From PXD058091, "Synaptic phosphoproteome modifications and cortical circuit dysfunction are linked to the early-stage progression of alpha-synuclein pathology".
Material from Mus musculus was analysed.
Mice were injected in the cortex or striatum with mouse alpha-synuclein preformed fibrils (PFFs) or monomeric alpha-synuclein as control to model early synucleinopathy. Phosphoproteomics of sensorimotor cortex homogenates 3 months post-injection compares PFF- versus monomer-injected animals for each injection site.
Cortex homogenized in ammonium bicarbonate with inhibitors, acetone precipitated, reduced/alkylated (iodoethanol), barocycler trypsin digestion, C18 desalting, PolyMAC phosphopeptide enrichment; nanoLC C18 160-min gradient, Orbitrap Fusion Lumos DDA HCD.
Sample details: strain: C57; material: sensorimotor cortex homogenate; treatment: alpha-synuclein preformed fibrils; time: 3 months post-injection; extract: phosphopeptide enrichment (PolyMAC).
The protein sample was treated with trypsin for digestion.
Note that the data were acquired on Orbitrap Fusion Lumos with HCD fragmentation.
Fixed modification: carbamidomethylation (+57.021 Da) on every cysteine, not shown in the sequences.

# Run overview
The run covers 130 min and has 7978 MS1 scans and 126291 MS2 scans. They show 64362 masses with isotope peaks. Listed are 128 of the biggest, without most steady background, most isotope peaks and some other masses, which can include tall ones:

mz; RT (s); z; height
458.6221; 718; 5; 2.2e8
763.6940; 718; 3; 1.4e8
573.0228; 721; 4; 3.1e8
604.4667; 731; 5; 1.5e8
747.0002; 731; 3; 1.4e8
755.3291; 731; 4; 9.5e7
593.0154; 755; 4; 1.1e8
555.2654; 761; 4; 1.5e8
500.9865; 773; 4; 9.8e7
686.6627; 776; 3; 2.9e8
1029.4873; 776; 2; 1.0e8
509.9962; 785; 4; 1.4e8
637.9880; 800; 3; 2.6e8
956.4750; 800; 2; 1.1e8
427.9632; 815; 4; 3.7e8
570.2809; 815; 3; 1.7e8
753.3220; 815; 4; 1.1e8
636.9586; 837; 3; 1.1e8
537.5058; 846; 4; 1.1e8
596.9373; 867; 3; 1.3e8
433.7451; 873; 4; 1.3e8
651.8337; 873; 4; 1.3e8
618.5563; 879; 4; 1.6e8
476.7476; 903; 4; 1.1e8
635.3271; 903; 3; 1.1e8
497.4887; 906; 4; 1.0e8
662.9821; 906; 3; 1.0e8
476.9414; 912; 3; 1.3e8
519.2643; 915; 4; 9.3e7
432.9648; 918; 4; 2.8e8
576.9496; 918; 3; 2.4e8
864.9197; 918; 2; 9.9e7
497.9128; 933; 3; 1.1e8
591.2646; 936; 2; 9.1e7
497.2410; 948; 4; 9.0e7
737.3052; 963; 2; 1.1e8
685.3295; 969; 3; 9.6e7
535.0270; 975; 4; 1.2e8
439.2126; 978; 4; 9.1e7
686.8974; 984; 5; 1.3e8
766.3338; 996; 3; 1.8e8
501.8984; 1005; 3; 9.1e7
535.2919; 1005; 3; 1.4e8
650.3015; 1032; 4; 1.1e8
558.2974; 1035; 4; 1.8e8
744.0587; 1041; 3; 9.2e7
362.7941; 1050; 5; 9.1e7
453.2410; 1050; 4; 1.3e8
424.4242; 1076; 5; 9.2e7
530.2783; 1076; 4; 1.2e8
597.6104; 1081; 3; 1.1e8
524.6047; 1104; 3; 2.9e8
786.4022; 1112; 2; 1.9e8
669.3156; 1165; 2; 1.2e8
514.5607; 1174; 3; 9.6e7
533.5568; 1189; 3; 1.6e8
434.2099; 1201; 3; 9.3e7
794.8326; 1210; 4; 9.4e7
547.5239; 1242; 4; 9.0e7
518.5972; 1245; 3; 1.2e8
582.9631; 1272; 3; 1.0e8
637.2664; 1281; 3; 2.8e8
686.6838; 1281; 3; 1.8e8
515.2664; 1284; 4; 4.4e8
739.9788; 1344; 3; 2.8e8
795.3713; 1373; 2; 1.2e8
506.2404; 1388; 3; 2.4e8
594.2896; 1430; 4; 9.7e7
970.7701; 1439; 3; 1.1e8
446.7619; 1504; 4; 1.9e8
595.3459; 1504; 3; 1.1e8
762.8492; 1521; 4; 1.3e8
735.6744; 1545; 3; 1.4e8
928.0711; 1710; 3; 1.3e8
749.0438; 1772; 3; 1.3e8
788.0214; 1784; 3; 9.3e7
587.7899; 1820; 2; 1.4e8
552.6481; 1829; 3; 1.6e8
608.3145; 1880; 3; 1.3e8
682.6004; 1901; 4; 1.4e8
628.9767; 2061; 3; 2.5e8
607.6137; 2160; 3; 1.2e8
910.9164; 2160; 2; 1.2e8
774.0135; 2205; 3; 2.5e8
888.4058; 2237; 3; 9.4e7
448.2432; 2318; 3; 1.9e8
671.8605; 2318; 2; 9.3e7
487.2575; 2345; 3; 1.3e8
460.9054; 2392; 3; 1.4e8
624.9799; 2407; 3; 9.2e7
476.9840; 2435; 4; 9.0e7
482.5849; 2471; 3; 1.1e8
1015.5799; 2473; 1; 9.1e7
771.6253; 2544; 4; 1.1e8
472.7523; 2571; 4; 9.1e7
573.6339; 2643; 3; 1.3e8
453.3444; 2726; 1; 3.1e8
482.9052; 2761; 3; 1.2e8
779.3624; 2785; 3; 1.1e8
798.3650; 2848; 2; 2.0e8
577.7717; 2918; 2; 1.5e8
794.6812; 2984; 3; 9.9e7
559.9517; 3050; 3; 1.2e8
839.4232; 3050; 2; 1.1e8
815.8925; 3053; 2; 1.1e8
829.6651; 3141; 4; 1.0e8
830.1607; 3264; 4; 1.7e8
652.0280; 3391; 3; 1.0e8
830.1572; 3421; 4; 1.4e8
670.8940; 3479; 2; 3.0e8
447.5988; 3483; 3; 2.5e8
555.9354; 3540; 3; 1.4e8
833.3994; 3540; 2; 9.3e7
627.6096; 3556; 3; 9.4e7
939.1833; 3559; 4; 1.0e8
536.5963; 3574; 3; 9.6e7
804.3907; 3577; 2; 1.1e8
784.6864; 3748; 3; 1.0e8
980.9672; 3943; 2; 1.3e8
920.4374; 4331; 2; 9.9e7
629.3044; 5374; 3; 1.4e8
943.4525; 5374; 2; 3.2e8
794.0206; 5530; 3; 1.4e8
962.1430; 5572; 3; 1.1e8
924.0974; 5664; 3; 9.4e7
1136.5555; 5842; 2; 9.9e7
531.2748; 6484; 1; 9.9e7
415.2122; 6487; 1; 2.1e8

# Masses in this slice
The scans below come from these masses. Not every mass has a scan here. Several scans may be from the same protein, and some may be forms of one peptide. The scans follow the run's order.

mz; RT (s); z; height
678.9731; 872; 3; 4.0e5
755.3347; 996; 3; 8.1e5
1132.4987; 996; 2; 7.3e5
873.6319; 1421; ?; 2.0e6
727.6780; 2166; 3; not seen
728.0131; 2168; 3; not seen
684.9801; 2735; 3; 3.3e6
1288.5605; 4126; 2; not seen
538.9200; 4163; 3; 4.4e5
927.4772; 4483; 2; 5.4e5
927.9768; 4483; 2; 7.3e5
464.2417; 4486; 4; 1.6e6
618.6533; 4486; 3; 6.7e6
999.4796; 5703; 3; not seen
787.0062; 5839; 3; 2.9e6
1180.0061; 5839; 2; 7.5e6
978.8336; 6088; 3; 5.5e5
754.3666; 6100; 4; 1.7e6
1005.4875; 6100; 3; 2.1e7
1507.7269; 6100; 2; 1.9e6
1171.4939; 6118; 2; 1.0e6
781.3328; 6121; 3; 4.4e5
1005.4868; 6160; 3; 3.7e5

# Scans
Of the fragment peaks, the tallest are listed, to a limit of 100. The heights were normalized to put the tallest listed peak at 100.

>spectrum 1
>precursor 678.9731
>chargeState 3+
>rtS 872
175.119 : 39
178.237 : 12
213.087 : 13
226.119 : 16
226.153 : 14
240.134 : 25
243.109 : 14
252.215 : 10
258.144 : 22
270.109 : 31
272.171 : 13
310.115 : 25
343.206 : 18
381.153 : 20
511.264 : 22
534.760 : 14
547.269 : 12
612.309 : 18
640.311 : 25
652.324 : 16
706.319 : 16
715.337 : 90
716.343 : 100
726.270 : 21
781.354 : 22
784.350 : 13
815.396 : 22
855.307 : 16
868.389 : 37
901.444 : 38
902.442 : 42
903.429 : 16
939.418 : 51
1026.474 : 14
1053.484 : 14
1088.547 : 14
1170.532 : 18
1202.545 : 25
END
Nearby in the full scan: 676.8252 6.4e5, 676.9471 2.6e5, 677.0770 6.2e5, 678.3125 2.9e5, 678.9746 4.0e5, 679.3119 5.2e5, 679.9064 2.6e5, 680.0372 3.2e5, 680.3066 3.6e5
Assignment: DGHATDEEKLASTSSCAQK
ID confidence: 90%
Peak annotations:
mz,ion
258.144,y2-NH3
310.115,b3
381.153,b4
726.270,b7
781.354,y7
855.307,b8
868.389,y8
939.418,y9

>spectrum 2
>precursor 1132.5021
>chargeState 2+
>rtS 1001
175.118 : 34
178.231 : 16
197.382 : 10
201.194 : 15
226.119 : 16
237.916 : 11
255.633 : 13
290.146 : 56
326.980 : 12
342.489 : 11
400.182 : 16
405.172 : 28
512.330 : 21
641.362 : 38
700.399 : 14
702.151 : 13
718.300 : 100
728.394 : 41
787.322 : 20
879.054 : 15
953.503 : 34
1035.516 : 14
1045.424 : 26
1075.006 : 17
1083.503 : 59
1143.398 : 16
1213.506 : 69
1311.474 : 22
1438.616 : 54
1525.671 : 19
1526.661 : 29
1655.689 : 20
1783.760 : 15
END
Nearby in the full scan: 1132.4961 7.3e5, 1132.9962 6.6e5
Assignment: KLAAGAESPQPASGNS[Phospho]PSEDDR
ID confidence: 90%
Peak annotations:
mz,ion
175.118,y1
226.119,int(PQ)
290.146,y2
405.172,y3
641.362,b7
700.399,a8
718.300,y6
728.394,b8
787.322,y7-H3PO4
953.503,b10
1045.424,b21 2+
1083.503,precursor-H3PO4 2+
1143.398,y10
1213.506,y12-H3PO4
1311.474,y12
1438.616,y14-H3PO4

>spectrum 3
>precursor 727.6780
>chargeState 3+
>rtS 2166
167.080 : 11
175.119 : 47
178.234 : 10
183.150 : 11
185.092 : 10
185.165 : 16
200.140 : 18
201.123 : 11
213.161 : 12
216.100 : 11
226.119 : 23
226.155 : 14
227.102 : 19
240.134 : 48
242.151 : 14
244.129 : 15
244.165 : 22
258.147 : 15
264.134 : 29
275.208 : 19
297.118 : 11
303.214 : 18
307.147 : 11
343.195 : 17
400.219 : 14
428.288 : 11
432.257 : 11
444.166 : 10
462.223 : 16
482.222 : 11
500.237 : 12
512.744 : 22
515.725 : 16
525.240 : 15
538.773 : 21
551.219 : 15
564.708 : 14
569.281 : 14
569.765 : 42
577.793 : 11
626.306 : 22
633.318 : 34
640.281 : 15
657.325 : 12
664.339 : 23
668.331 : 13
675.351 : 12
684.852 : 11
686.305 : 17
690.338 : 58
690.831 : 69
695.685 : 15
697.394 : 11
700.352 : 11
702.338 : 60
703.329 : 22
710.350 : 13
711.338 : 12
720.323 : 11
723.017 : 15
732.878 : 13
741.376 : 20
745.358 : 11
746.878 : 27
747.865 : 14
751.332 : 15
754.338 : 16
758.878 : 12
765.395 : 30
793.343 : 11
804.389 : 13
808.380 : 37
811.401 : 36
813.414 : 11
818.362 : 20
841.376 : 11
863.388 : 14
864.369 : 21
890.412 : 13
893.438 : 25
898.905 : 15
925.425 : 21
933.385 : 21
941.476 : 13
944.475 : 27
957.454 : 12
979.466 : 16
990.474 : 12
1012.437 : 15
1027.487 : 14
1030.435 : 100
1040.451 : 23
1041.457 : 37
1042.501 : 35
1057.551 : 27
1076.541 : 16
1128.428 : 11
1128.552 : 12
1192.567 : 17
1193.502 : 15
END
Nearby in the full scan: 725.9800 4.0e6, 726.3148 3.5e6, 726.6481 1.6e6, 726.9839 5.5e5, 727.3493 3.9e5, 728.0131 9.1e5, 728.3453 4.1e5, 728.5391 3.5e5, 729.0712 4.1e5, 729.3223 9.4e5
Assignment: KDVILQDDDVDCTMTEKR
ID confidence: 99%
Peak annotations:
mz,ion
175.119,y1
226.119,b2-H2O
227.102,b2-NH3
244.129,b2
258.147,y4-H2O 2+
303.214,y2
343.195,b3
432.257,y3
512.744,b9-H2O 2+
664.339,y5
765.395,y6
863.388,y14 2+
925.425,y7
1040.451,y8
1042.501,b9

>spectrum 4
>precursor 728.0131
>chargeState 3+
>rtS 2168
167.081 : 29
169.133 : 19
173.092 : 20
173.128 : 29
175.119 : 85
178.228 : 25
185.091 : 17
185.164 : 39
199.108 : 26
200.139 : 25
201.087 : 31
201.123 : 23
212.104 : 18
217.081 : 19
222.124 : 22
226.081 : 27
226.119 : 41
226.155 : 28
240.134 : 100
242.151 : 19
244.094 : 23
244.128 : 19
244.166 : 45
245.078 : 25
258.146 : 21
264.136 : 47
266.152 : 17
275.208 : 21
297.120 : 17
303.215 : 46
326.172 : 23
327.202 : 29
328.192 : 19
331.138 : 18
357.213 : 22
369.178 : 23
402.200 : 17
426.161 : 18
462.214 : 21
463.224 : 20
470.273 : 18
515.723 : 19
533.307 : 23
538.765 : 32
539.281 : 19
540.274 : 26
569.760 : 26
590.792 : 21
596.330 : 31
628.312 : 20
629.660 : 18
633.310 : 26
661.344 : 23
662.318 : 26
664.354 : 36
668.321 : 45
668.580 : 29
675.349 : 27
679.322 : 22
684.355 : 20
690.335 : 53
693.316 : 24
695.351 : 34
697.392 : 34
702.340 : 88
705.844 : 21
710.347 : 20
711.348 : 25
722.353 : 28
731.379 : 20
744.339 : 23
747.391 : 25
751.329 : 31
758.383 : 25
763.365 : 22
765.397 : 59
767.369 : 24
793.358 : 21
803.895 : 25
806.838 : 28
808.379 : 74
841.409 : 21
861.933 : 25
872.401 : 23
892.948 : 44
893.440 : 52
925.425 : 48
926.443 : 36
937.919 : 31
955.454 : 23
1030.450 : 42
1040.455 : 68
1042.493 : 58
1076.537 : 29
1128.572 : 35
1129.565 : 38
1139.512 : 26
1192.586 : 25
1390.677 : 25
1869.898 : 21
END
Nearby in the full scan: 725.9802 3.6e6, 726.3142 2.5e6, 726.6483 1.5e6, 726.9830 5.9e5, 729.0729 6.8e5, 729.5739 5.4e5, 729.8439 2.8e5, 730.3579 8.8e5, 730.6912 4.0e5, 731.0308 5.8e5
Assignment: KDVILQDDDVDCTMTEKR as its M+1 isotope
ID confidence: 99%
Peak annotations:
mz,ion
175.119,y1
226.119,b2-H2O
244.128,b2
258.146,y4-H2O 2+
303.215,y2
326.172,b3-NH3
463.224,y7 2+
533.307,y4
664.354,y5
747.391,y6-H2O
765.397,y6
806.838,y13 2+
925.425,y7
1040.455,y8
1042.493,b9
1139.512,y9

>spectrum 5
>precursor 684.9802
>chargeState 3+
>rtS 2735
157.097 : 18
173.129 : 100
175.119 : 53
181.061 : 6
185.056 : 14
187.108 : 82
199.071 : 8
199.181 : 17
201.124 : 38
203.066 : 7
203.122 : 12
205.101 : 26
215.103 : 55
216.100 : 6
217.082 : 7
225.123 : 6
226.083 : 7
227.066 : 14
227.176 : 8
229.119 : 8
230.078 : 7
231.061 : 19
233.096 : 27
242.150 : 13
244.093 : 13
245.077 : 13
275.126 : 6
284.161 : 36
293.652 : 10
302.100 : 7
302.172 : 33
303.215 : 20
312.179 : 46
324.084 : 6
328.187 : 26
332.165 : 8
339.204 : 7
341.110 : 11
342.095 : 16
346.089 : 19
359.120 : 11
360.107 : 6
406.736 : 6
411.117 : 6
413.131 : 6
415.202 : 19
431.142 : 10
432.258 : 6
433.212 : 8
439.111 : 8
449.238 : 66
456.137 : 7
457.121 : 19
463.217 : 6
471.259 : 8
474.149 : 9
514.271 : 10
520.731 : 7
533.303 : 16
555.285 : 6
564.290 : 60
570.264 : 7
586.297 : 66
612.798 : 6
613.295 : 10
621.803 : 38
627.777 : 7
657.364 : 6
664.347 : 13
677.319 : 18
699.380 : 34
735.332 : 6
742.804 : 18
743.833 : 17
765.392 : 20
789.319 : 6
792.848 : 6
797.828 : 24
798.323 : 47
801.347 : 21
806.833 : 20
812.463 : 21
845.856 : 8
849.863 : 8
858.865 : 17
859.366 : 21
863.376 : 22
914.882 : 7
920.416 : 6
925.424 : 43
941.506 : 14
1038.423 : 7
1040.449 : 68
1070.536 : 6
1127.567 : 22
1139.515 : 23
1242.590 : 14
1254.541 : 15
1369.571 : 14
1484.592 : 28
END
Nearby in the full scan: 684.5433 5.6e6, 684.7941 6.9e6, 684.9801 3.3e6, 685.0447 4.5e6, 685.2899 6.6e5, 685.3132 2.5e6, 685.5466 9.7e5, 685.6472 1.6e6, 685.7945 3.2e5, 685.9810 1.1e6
Relative to scan 3, this peptide measures about 128.09 Da lighter. Recurring here: scan 3's y1, y2, y3, y5, y6, y7, y8 and y14 2+. Shifted by that mass: that scan's b3 to 215.103 (b2 here).
Assignment: DVILQDDDVDCTMTEKR
ID confidence: 99%
Peak annotations:
mz,ion
175.119,y1
187.108,a2
215.103,b2
303.215,y2
328.187,b3
346.089,int(DDD)
359.120,int(QDD)
432.258,y3
463.217,y7 2+
474.149,int(QDDD)
520.731,y8 2+
533.303,y4
570.264,y9 2+
627.777,y10 2+
664.347,y5
742.804,y12 2+
765.392,y6
797.828,y13-H2O 2+
798.323,y13-NH3 2+
806.833,y13 2+
863.376,y14 2+
925.424,y7
1040.449,y8
1139.515,y9
1254.541,y10
1369.571,y11
1484.592,y12
Likely also present: SLTMVEDNEDDDEDGEELLHHHR, charge 4, m/z 684.54; its peaks: b2 201.124, b3 302.172, y2 312.179, b4 433.212, y3 449.238, y4 586.297, y5 699.380, y6 812.463, y7 941.506, y9 1127.567, y10 1242.590

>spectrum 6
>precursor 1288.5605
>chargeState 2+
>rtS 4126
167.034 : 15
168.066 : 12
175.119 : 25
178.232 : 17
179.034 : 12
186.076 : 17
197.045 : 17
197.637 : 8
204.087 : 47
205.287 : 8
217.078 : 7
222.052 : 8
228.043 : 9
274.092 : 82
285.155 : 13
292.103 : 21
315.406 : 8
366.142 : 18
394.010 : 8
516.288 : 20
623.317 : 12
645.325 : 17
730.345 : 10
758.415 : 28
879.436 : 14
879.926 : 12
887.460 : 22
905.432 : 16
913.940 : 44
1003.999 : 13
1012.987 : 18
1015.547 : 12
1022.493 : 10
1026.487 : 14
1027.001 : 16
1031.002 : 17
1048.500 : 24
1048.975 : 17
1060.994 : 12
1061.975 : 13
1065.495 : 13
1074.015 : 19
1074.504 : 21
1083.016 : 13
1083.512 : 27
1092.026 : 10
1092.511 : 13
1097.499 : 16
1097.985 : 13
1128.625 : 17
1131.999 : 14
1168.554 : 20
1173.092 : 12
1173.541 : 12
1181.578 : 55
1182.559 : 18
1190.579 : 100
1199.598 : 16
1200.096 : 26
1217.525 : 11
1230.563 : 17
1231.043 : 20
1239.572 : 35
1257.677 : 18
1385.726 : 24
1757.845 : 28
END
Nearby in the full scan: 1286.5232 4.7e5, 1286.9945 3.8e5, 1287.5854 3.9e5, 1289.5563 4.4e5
Assignment: S[Phospho]KSAPTS[Phospho]PCDQELKELENNIR
ID confidence: 70%
Other possibilities: SKS[Phospho]APTS[Phospho]PCDQELKELENNIR [25%]
Positional isomers that this scan does not fully resolve.
Peak annotations, assuming the first:
mz,ion
175.119,y1
285.155,b3-H3PO4
516.288,y4
645.325,y5
758.415,y6
879.436,y14 2+
887.460,y7
913.940,y15-H3PO4 2+
1012.987,y17-H3PO4 2+
1015.547,y8
1048.500,y18-H3PO4 2+
1061.975,y17 2+
1092.026,y19-H3PO4 2+
1097.499,y18 2+
1128.625,y9
1131.999,y19-H2O 2+
1239.572,precursor-H3PO4 2+
1257.677,y10
1385.726,y11
1757.845,y14

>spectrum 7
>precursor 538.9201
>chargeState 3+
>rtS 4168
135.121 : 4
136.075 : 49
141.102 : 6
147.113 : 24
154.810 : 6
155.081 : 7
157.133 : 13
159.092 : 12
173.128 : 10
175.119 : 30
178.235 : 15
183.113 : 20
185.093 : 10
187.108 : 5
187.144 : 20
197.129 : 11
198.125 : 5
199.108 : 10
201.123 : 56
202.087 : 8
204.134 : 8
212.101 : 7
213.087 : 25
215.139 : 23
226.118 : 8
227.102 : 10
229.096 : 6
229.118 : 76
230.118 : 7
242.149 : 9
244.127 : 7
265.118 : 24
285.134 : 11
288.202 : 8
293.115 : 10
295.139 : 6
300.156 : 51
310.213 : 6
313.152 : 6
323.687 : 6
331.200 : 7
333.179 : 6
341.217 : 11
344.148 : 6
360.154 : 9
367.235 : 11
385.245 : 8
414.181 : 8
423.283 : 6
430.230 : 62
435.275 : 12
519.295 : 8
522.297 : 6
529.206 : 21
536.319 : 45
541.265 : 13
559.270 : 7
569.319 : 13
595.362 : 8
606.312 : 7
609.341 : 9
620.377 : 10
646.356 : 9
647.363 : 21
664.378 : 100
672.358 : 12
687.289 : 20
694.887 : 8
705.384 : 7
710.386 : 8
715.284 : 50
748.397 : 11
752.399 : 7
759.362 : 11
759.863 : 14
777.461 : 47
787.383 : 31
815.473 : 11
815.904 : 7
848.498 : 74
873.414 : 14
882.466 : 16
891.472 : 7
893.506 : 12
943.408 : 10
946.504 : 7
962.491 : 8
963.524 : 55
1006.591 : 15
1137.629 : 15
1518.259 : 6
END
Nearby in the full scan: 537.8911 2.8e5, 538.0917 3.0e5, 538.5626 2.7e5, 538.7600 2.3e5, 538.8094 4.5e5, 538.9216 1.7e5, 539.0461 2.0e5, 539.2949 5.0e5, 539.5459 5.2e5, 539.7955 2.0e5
Assignment: HFEDWIDLEPEGK
ID confidence: 99%
Peak annotations:
mz,ion
147.113,y1
159.092,Imm-W
187.108,y2-NH3
204.134,y2
285.134,b2
333.179,y3
414.181,b3
430.230,y4
529.206,b4
541.265,y5-H2O
559.270,y5
672.358,y6
687.289,a5
715.284,b5
787.383,y7
882.466,y8-H2O
943.408,b7
Likely also present: LDALQTFIR, charge 2, m/z 538.81; its peaks: y1 175.119, b2 229.118, y2 288.202, b3 300.156, y3 435.275, y4 536.319, y5 664.378, y6 777.461, y7 848.498, y8 963.524

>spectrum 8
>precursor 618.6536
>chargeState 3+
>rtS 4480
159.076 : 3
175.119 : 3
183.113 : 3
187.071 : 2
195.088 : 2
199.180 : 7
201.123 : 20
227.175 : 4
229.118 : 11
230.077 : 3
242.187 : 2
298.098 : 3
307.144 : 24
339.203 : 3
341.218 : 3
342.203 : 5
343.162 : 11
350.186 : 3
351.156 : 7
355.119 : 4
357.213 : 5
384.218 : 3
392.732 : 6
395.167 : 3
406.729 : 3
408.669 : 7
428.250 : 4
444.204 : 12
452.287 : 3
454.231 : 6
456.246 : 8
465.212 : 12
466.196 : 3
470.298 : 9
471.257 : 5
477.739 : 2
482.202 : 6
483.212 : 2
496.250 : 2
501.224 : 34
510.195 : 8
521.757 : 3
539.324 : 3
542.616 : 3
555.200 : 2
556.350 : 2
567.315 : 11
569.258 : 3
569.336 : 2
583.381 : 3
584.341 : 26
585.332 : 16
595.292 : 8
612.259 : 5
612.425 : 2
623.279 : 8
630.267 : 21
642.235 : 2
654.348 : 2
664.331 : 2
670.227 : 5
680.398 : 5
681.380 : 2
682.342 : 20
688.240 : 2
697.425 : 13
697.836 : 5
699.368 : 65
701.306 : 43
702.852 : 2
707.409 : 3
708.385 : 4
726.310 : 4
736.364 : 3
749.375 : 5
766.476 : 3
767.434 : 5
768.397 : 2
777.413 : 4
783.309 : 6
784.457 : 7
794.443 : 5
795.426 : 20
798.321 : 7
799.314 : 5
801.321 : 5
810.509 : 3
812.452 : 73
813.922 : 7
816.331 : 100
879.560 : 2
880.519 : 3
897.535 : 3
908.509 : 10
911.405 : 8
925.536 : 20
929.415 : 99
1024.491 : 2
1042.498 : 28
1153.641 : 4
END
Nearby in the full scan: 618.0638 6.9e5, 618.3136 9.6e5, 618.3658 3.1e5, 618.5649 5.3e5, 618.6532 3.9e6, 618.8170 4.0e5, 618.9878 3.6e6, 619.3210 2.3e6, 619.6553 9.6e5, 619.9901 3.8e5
Assignment: DLKLDNILLDAEGHCK
ID confidence: 99%
Peak annotations:
mz,ion
159.076,int(DA-CO)
187.071,int(DA)
195.088,int(GH)
199.180,int(IL-CO)
201.123,a2
227.175,int(IL)
229.118,b2
230.077,int(DN)
242.187,int(LK)
298.098,int(HC)
307.144,y2
339.203,b3-H2O
341.218,int(NIL)
342.203,int(LLD)
343.162,int(LDN)
350.186,b6 2+
351.156,y6 2+
355.119,int(GHC)
357.213,b3
395.167,int(AEGH)
406.729,b7 2+
408.669,y7 2+
444.204,y3
452.287,b4-H2O
456.246,int(LDNI)
465.212,y8 2+
470.298,b4
471.257,int(KLDN)
483.212,y4-H2O
501.224,y4
521.757,y9 2+
542.616,y14 3+
567.315,b5-H2O
612.259,y5-H2O
630.267,y5
682.342,b6-NH3
699.368,b6
701.306,y6
749.375,y13 2+
784.457,a7
794.443,b7-H2O
795.426,b7-NH3
798.321,y7-H2O
812.452,b7
816.331,y7
908.509,b8-NH3
911.405,y8-H2O
925.536,b8
929.415,y8
1024.491,y9-H2O
1042.498,y9
1153.641,b10

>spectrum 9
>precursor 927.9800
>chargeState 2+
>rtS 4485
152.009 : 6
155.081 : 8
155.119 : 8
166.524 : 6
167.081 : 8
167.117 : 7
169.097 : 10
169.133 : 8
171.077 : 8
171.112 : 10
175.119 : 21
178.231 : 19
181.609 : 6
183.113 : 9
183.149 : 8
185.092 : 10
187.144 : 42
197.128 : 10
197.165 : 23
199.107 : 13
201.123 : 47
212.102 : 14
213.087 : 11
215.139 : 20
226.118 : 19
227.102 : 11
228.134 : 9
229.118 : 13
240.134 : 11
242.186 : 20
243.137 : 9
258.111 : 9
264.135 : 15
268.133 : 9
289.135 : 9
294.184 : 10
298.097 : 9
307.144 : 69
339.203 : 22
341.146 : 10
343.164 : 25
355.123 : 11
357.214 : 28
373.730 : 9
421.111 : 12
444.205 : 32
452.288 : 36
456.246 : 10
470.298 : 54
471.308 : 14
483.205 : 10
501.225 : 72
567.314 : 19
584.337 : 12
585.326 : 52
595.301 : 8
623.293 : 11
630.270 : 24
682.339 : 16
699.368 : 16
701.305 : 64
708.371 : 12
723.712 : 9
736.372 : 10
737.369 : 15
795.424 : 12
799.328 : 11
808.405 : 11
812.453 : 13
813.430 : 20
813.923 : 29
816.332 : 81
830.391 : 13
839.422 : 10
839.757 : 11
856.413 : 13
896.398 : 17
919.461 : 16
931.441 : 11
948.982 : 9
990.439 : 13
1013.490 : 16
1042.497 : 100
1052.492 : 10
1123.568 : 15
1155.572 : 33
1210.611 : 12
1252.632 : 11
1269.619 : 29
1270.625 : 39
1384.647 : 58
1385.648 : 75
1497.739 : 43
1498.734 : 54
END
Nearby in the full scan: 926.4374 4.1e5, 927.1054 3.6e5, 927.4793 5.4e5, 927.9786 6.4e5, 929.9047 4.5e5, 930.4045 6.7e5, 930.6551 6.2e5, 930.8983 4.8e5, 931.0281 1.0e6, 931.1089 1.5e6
Assignment: DLKLDNILLDAEGHCK as its M+1 isotope
ID confidence: 99%
Peak annotations:
mz,ion
201.123,a2
228.134,int(NI)
229.118,b2
242.186,int(LK)
258.111,int(AEG)
289.135,y2-H2O
298.097,int(HC)
307.144,y2
339.203,b3-H2O
343.164,int(LDN)
357.214,b3
444.205,y3
452.288,b4-H2O
456.246,int(LDNI)
470.298,b4
501.225,y4
567.314,b5-H2O
585.326,b5
630.270,y5
682.339,b6-NH3
699.368,b6
701.305,y6
795.424,b7-NH3
812.453,b7
816.332,y7
1042.497,y9
1269.619,y11
1270.625,y11 isotope
1384.647,y12
1385.648,y12 isotope
1497.739,y13
1498.734,y13 isotope

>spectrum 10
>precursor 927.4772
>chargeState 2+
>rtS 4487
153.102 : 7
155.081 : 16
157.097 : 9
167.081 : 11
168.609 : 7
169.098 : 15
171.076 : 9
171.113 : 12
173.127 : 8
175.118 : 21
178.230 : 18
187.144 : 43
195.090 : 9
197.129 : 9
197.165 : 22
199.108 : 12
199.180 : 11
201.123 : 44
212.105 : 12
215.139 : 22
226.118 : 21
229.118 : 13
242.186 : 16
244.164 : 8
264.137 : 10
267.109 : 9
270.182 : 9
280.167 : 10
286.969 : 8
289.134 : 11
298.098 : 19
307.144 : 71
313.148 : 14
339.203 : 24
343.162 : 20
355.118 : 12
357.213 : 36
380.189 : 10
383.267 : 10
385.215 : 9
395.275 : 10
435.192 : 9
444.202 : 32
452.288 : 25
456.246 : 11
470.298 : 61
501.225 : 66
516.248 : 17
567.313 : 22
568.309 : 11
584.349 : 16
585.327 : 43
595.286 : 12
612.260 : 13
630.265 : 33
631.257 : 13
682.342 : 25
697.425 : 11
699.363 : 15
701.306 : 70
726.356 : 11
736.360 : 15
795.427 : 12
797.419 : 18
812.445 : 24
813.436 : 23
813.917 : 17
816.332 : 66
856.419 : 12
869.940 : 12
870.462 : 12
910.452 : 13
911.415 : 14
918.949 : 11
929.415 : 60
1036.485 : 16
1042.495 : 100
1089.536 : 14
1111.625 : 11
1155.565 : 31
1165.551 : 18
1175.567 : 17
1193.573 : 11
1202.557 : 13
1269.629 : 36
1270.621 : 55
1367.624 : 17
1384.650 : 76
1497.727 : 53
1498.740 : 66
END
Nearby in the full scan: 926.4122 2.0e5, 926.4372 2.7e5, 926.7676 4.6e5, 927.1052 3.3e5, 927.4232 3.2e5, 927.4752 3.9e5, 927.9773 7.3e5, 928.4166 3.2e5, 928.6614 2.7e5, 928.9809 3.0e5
Same neutral mass as scan 8, in a different charge state and at about the same time. Recurring here: that scan's y2, y3, y4, y5, y6, y7, y8 and y9.
Assignment: DLKLDNILLDAEGHCK
ID confidence: 99%
Peak annotations:
mz,ion
201.123,a2
229.118,b2
242.186,int(LK)
289.134,y2-H2O
298.098,int(HC)
307.144,y2
339.203,b3-H2O
343.162,int(LDN)
355.118,int(GHC)
357.213,b3
444.202,y3
452.288,b4-H2O
456.246,int(LDNI)
470.298,b4
501.225,y4
567.313,b5-H2O
585.327,b5
612.260,y5-H2O
630.265,y5
682.342,b6-NH3
699.363,b6
701.306,y6
795.427,b7-NH3
812.445,b7
816.332,y7
911.415,y8-H2O
918.949,precursor-NH3 2+
929.415,y8
1042.495,y9
1155.565,y10
1269.629,y11
1270.621,y11 isotope
1367.624,y12-NH3
1384.650,y12
1497.727,y13
1498.740,y13 isotope

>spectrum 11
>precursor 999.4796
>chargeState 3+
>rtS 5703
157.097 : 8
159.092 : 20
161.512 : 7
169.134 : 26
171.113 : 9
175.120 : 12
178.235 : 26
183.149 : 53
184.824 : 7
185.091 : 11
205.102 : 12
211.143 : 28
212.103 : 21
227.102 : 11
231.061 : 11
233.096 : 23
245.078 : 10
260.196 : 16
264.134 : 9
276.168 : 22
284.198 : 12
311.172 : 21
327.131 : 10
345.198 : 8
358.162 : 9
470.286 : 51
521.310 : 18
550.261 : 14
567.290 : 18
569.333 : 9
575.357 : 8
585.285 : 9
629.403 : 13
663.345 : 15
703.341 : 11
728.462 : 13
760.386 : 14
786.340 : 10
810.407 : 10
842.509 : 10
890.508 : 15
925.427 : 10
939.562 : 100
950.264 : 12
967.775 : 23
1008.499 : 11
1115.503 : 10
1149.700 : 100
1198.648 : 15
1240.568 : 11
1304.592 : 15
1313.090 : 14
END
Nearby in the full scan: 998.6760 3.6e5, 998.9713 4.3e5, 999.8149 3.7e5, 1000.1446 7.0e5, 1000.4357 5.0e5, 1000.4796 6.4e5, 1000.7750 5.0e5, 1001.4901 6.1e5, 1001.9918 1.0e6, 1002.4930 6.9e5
Assignment: TMLEDLGMDNEGDDDPVPLPNVNAAILK
ID confidence: 90%
Peak annotations:
mz,ion
205.102,a2
233.096,b2
260.196,y2
311.172,int(PNV)
358.162,int(LED)
470.286,y9 2+
521.310,int(PLPNV)
567.290,int(PNVNAA)
575.357,y11 2+
629.403,y6
703.341,b6
728.462,y7
842.509,y8
939.562,y9
1149.700,y11

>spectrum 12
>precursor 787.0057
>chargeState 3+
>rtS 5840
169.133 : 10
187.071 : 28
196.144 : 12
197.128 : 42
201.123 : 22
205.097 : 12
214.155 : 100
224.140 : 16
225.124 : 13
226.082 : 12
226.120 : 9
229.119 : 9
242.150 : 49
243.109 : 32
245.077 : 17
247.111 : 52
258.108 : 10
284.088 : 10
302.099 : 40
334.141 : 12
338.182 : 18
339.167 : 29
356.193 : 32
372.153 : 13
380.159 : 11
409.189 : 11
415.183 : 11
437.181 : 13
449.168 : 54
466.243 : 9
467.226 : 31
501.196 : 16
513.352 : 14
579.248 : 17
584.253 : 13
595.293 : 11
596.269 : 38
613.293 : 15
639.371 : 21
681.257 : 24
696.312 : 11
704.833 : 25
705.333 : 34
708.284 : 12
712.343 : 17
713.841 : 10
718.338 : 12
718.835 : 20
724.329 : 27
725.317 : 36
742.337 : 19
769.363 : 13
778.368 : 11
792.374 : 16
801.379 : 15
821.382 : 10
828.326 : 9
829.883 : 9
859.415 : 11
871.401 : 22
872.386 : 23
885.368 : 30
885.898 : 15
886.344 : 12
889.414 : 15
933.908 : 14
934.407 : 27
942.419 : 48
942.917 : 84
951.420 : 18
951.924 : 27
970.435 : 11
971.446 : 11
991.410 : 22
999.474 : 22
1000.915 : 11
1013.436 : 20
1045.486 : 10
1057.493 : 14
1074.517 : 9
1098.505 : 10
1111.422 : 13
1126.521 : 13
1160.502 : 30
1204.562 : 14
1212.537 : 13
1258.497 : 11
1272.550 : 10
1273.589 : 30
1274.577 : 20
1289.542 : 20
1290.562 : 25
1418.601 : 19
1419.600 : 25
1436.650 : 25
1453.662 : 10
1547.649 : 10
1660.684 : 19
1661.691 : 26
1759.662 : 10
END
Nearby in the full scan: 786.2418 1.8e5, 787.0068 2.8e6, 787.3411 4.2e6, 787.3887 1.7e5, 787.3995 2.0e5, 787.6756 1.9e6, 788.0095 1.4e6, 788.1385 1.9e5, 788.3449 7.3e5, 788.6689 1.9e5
Assignment: QINQEEFKGFS[Phospho]YFGEDLMP
ID confidence: 99%
Peak annotations:
mz,ion
214.155,a2
224.140,b2-H2O
225.124,b2-NH3
242.150,b2
247.111,y2
284.088,int(GED-H2O)
302.099,int(GED)
334.141,int(FGE)
338.182,b3-H2O
339.167,b3-NH3
356.193,b3
372.153,int(NQE)
415.183,int(GEDL)
449.168,int(FGED)
466.243,b4-H2O
467.226,b4-NH3
501.196,int(NQEE)
596.269,b5-NH3
613.293,b5
724.329,b6-H2O
725.317,b6-NH3
742.337,b6
871.401,b7-H2O
872.386,b7-NH3
889.414,b7
951.420,b16-H3PO4 2+
951.924,b16-H3PO4 2+ isotope
991.410,b16-H2O 2+
1057.493,b9-NH3
1074.517,b9
1204.562,b10-NH3
1453.662,b12-H3PO4

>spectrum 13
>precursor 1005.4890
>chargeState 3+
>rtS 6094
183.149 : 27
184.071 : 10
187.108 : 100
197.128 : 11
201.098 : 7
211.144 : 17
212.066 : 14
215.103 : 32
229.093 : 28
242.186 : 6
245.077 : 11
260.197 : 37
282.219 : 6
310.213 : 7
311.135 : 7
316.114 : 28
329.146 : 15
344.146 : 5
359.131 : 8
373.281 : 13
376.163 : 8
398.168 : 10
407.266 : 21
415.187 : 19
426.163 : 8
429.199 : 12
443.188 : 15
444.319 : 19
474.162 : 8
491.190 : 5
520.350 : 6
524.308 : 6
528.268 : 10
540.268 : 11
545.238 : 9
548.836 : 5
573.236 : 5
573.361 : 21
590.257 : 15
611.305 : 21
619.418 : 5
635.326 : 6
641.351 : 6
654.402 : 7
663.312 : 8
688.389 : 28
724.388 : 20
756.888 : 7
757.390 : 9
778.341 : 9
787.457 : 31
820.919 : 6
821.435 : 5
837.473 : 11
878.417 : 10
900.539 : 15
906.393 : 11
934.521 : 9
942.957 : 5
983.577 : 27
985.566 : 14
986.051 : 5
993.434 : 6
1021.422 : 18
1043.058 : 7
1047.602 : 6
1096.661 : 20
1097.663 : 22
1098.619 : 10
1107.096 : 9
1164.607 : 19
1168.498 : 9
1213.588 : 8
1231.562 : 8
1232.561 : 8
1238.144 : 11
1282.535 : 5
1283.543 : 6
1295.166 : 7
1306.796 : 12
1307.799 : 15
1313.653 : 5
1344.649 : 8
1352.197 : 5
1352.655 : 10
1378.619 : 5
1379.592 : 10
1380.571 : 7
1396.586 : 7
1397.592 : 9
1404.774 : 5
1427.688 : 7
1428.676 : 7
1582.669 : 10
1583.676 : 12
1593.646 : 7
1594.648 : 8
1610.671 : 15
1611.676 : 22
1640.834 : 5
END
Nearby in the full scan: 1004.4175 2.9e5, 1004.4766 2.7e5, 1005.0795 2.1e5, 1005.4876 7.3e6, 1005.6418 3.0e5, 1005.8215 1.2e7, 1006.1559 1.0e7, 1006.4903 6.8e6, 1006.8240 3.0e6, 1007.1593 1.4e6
Assignment: DVNNFDQDFTREEPILT[Phospho]LVDEAIIK
ID confidence: 99%
Peak annotations:
mz,ion
187.108,a2
215.103,b2
242.186,y2-H2O
260.197,y2
311.135,b3-H2O
316.114,int(DEA)
329.146,b3
344.146,int(VDE)
373.281,y3
376.163,int(NNF)
426.163,b4-NH3
429.199,int(DEAI)
443.188,b4
444.319,y4
491.190,int(NNFD)
548.836,y10-H3PO4 2+
573.236,b5-NH3
573.361,y5
590.257,b5
688.389,y6
787.457,y7
900.539,y8
983.577,y9-H3PO4
1096.661,y10-H3PO4
1097.663,y10-H3PO4 isotope
1306.796,y12-H3PO4
1307.799,y12-H3PO4 isotope
1404.774,y12
1582.669,a13
1583.676,a13 isotope
1593.646,b13-NH3
1594.648,b13-NH3 isotope
1610.671,b13
1611.676,b13 isotope

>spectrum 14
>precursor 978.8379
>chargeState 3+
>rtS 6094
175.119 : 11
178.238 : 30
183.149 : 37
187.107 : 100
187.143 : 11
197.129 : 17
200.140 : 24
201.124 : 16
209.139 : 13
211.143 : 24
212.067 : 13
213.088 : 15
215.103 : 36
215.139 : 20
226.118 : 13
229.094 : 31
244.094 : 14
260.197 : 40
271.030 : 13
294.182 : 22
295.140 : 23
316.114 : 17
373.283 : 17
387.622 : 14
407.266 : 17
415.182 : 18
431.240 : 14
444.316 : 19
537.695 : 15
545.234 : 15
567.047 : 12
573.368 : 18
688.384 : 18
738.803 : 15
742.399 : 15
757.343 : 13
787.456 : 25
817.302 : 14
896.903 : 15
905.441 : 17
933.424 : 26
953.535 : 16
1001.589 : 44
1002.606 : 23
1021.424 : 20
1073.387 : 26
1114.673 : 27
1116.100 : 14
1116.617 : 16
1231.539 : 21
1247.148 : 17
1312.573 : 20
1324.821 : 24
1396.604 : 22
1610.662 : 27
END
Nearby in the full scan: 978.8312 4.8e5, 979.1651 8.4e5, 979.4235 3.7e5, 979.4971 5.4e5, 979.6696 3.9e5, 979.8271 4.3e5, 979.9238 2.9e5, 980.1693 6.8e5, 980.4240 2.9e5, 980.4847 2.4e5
Compared with scan 13, this peptide measures about 79.95 Da lighter. The peaks in common include that scan's b2, b13, y2, y3, y4, y5, y6 and y7. Moved by the same mass: that scan's y12 to 1324.821.
Assignment: DVNNFDQDFTREEPILTLVDEAIIK
ID confidence: 90%
Peak annotations:
mz,ion
187.107,a2
187.143,y3 2+
215.103,b2
260.197,y2
316.114,int(DEA)
373.283,y3
415.182,int(VDEA)
444.316,y4
573.368,y5
688.384,y6
787.456,y7
1001.589,y9
1114.673,y10
1324.821,y12
1610.662,b13

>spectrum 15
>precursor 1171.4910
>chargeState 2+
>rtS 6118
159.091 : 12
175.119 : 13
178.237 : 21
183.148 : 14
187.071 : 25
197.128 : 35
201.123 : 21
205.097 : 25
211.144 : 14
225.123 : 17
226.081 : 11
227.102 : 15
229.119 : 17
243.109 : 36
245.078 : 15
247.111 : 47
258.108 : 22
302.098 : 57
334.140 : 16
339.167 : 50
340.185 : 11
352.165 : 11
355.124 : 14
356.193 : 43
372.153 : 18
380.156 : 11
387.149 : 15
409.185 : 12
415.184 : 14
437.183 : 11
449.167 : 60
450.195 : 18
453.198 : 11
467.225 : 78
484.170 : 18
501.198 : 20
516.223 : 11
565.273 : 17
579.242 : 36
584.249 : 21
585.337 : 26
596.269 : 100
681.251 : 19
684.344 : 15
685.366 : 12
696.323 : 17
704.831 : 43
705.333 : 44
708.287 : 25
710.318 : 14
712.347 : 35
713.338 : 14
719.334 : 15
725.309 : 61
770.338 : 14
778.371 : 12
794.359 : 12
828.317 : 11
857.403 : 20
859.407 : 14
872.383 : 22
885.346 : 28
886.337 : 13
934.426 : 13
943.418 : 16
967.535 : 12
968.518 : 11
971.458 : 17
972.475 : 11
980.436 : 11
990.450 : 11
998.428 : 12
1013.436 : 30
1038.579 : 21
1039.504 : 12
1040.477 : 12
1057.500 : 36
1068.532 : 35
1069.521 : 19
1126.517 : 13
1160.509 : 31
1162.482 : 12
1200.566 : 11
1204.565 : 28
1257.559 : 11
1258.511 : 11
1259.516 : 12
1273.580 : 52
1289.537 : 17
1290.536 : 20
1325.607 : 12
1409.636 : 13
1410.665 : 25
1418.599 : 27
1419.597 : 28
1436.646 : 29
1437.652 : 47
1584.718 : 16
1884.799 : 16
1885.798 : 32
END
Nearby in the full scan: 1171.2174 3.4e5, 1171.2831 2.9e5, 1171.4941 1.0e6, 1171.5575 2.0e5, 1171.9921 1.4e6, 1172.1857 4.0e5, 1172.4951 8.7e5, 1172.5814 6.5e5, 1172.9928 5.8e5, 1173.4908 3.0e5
Against scan 12, the neutral mass is about 17.03 Da lighter. The peaks in common include that scan's y2. Moved by the same mass: that scan's b2 to 225.123, b3 to 339.167, b5 to 596.269, b6 to 725.309, b7 to 872.383.
Assignment: [Gln->pyro-Glu]-QINQEEFKGFS[Phospho]YFGEDLMP
ID confidence: 98%
Peak annotations:
mz,ion
197.128,a2
225.123,b2
247.111,y2
302.098,int(GED)
334.140,int(FGE)
339.167,b3
356.193,int(INQ)
372.153,int(NQE)
387.149,int(QEE)
415.184,int(GEDL)
449.167,int(FGED)
450.195,b4-NH3
467.225,b4
501.198,int(NQEE)
579.242,b5-NH3
596.269,b5
708.287,b6-NH3
725.309,b6
872.383,b7
1040.477,b9-NH3
1057.500,b9
1162.482,precursor-H2O 2+
1204.565,b10
1273.580,b11-H3PO4
1436.646,b12-H3PO4
1437.652,b12-H3PO4 isotope
1884.799,b16-H3PO4
1885.798,b16-H3PO4 isotope

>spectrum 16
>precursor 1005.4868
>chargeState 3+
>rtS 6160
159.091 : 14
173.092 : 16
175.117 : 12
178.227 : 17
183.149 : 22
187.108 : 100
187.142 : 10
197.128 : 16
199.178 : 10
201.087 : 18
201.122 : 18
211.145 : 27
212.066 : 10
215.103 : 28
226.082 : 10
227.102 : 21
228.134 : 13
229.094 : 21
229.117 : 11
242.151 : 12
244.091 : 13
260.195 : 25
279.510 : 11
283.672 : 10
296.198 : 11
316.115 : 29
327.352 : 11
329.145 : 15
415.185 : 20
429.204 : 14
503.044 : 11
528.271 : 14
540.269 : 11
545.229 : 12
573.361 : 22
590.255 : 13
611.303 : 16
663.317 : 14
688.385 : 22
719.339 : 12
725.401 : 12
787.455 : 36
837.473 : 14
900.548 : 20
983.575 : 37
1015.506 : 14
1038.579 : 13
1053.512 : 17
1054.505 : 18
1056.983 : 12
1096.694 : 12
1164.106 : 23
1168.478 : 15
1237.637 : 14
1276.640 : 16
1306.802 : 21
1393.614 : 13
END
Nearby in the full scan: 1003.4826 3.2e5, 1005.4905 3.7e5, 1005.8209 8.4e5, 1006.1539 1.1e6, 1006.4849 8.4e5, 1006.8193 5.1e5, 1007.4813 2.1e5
The same precursor as scan 13. Shared peaks include scan 13's b2, b3, b5, y2, y5, y6, y7 and y8.
Assignment: DVNNFDQDFTREEPILT[Phospho]LVDEAIIK
ID confidence: 98%
Peak annotations:
mz,ion
187.108,a2
187.142,y3 2+
215.103,b2
260.195,y2
316.115,int(DEA)
329.145,b3
415.185,int(VDEA)
573.361,y5
590.255,b5
688.385,y6
787.455,y7
900.548,y8
983.575,y9-H3PO4
1164.106,y20-H3PO4 2+
1237.637,y21-H3PO4 2+
1306.802,y12-H3PO4

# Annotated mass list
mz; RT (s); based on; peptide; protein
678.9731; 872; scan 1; DGHATDEEKLASTSSCAQK; Tacc1
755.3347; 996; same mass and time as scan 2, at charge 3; KLAAGAESPQPASGNS[Phospho]PSEDDR; Prkce
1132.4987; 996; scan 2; KLAAGAESPQPASGNS[Phospho]PSEDDR; Prkce
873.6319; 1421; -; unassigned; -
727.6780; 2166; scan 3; KDVILQDDDVDCTMTEKR; Prkce
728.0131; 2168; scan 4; KDVILQDDDVDCTMTEKR as its M+1 isotope; Prkce
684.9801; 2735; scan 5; DVILQDDDVDCTMTEKR; Prkce
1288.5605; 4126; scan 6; S[Phospho]KSAPTS[Phospho]PCDQELKELENNIR (site uncertain); Prkce
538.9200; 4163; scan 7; HFEDWIDLEPEGK; Prkce
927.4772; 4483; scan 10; DLKLDNILLDAEGHCK; Prkce
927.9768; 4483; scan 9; DLKLDNILLDAEGHCK as its M+1 isotope; Prkce
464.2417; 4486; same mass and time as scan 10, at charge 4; DLKLDNILLDAEGHCK; Prkce
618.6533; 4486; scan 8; DLKLDNILLDAEGHCK; Prkce
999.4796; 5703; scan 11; TMLEDLGMDNEGDDDPVPLPNVNAAILK; a variant or close relative of Skp1
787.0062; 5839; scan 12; QINQEEFKGFS[Phospho]YFGEDLMP; Prkce
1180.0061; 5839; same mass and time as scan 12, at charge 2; QINQEEFKGFS[Phospho]YFGEDLMP; Prkce
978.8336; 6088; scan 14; DVNNFDQDFTREEPILTLVDEAIIK; Prkce
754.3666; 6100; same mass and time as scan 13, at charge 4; DVNNFDQDFTREEPILT[Phospho]LVDEAIIK; Prkce
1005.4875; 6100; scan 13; DVNNFDQDFTREEPILT[Phospho]LVDEAIIK; Prkce
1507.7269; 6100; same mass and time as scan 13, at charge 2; DVNNFDQDFTREEPILT[Phospho]LVDEAIIK; Prkce
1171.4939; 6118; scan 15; [Gln->pyro-Glu]-QINQEEFKGFS[Phospho]YFGEDLMP; Prkce
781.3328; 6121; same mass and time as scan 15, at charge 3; [Gln->pyro-Glu]-QINQEEFKGFS[Phospho]YFGEDLMP; Prkce
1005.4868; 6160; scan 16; DVNNFDQDFTREEPILT[Phospho]LVDEAIIK; Prkce

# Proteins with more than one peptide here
- Scans 2, 3, 4, 5, 6, 7, 8, 9, 10, 12, 13, 14, 15 and 16: 8 peptides of Protein kinase C epsilon type (Prkce, P16054). These scans cover residues 112-124, 322-364, 441-458, 532-547 and 694-737 of its 737 residues.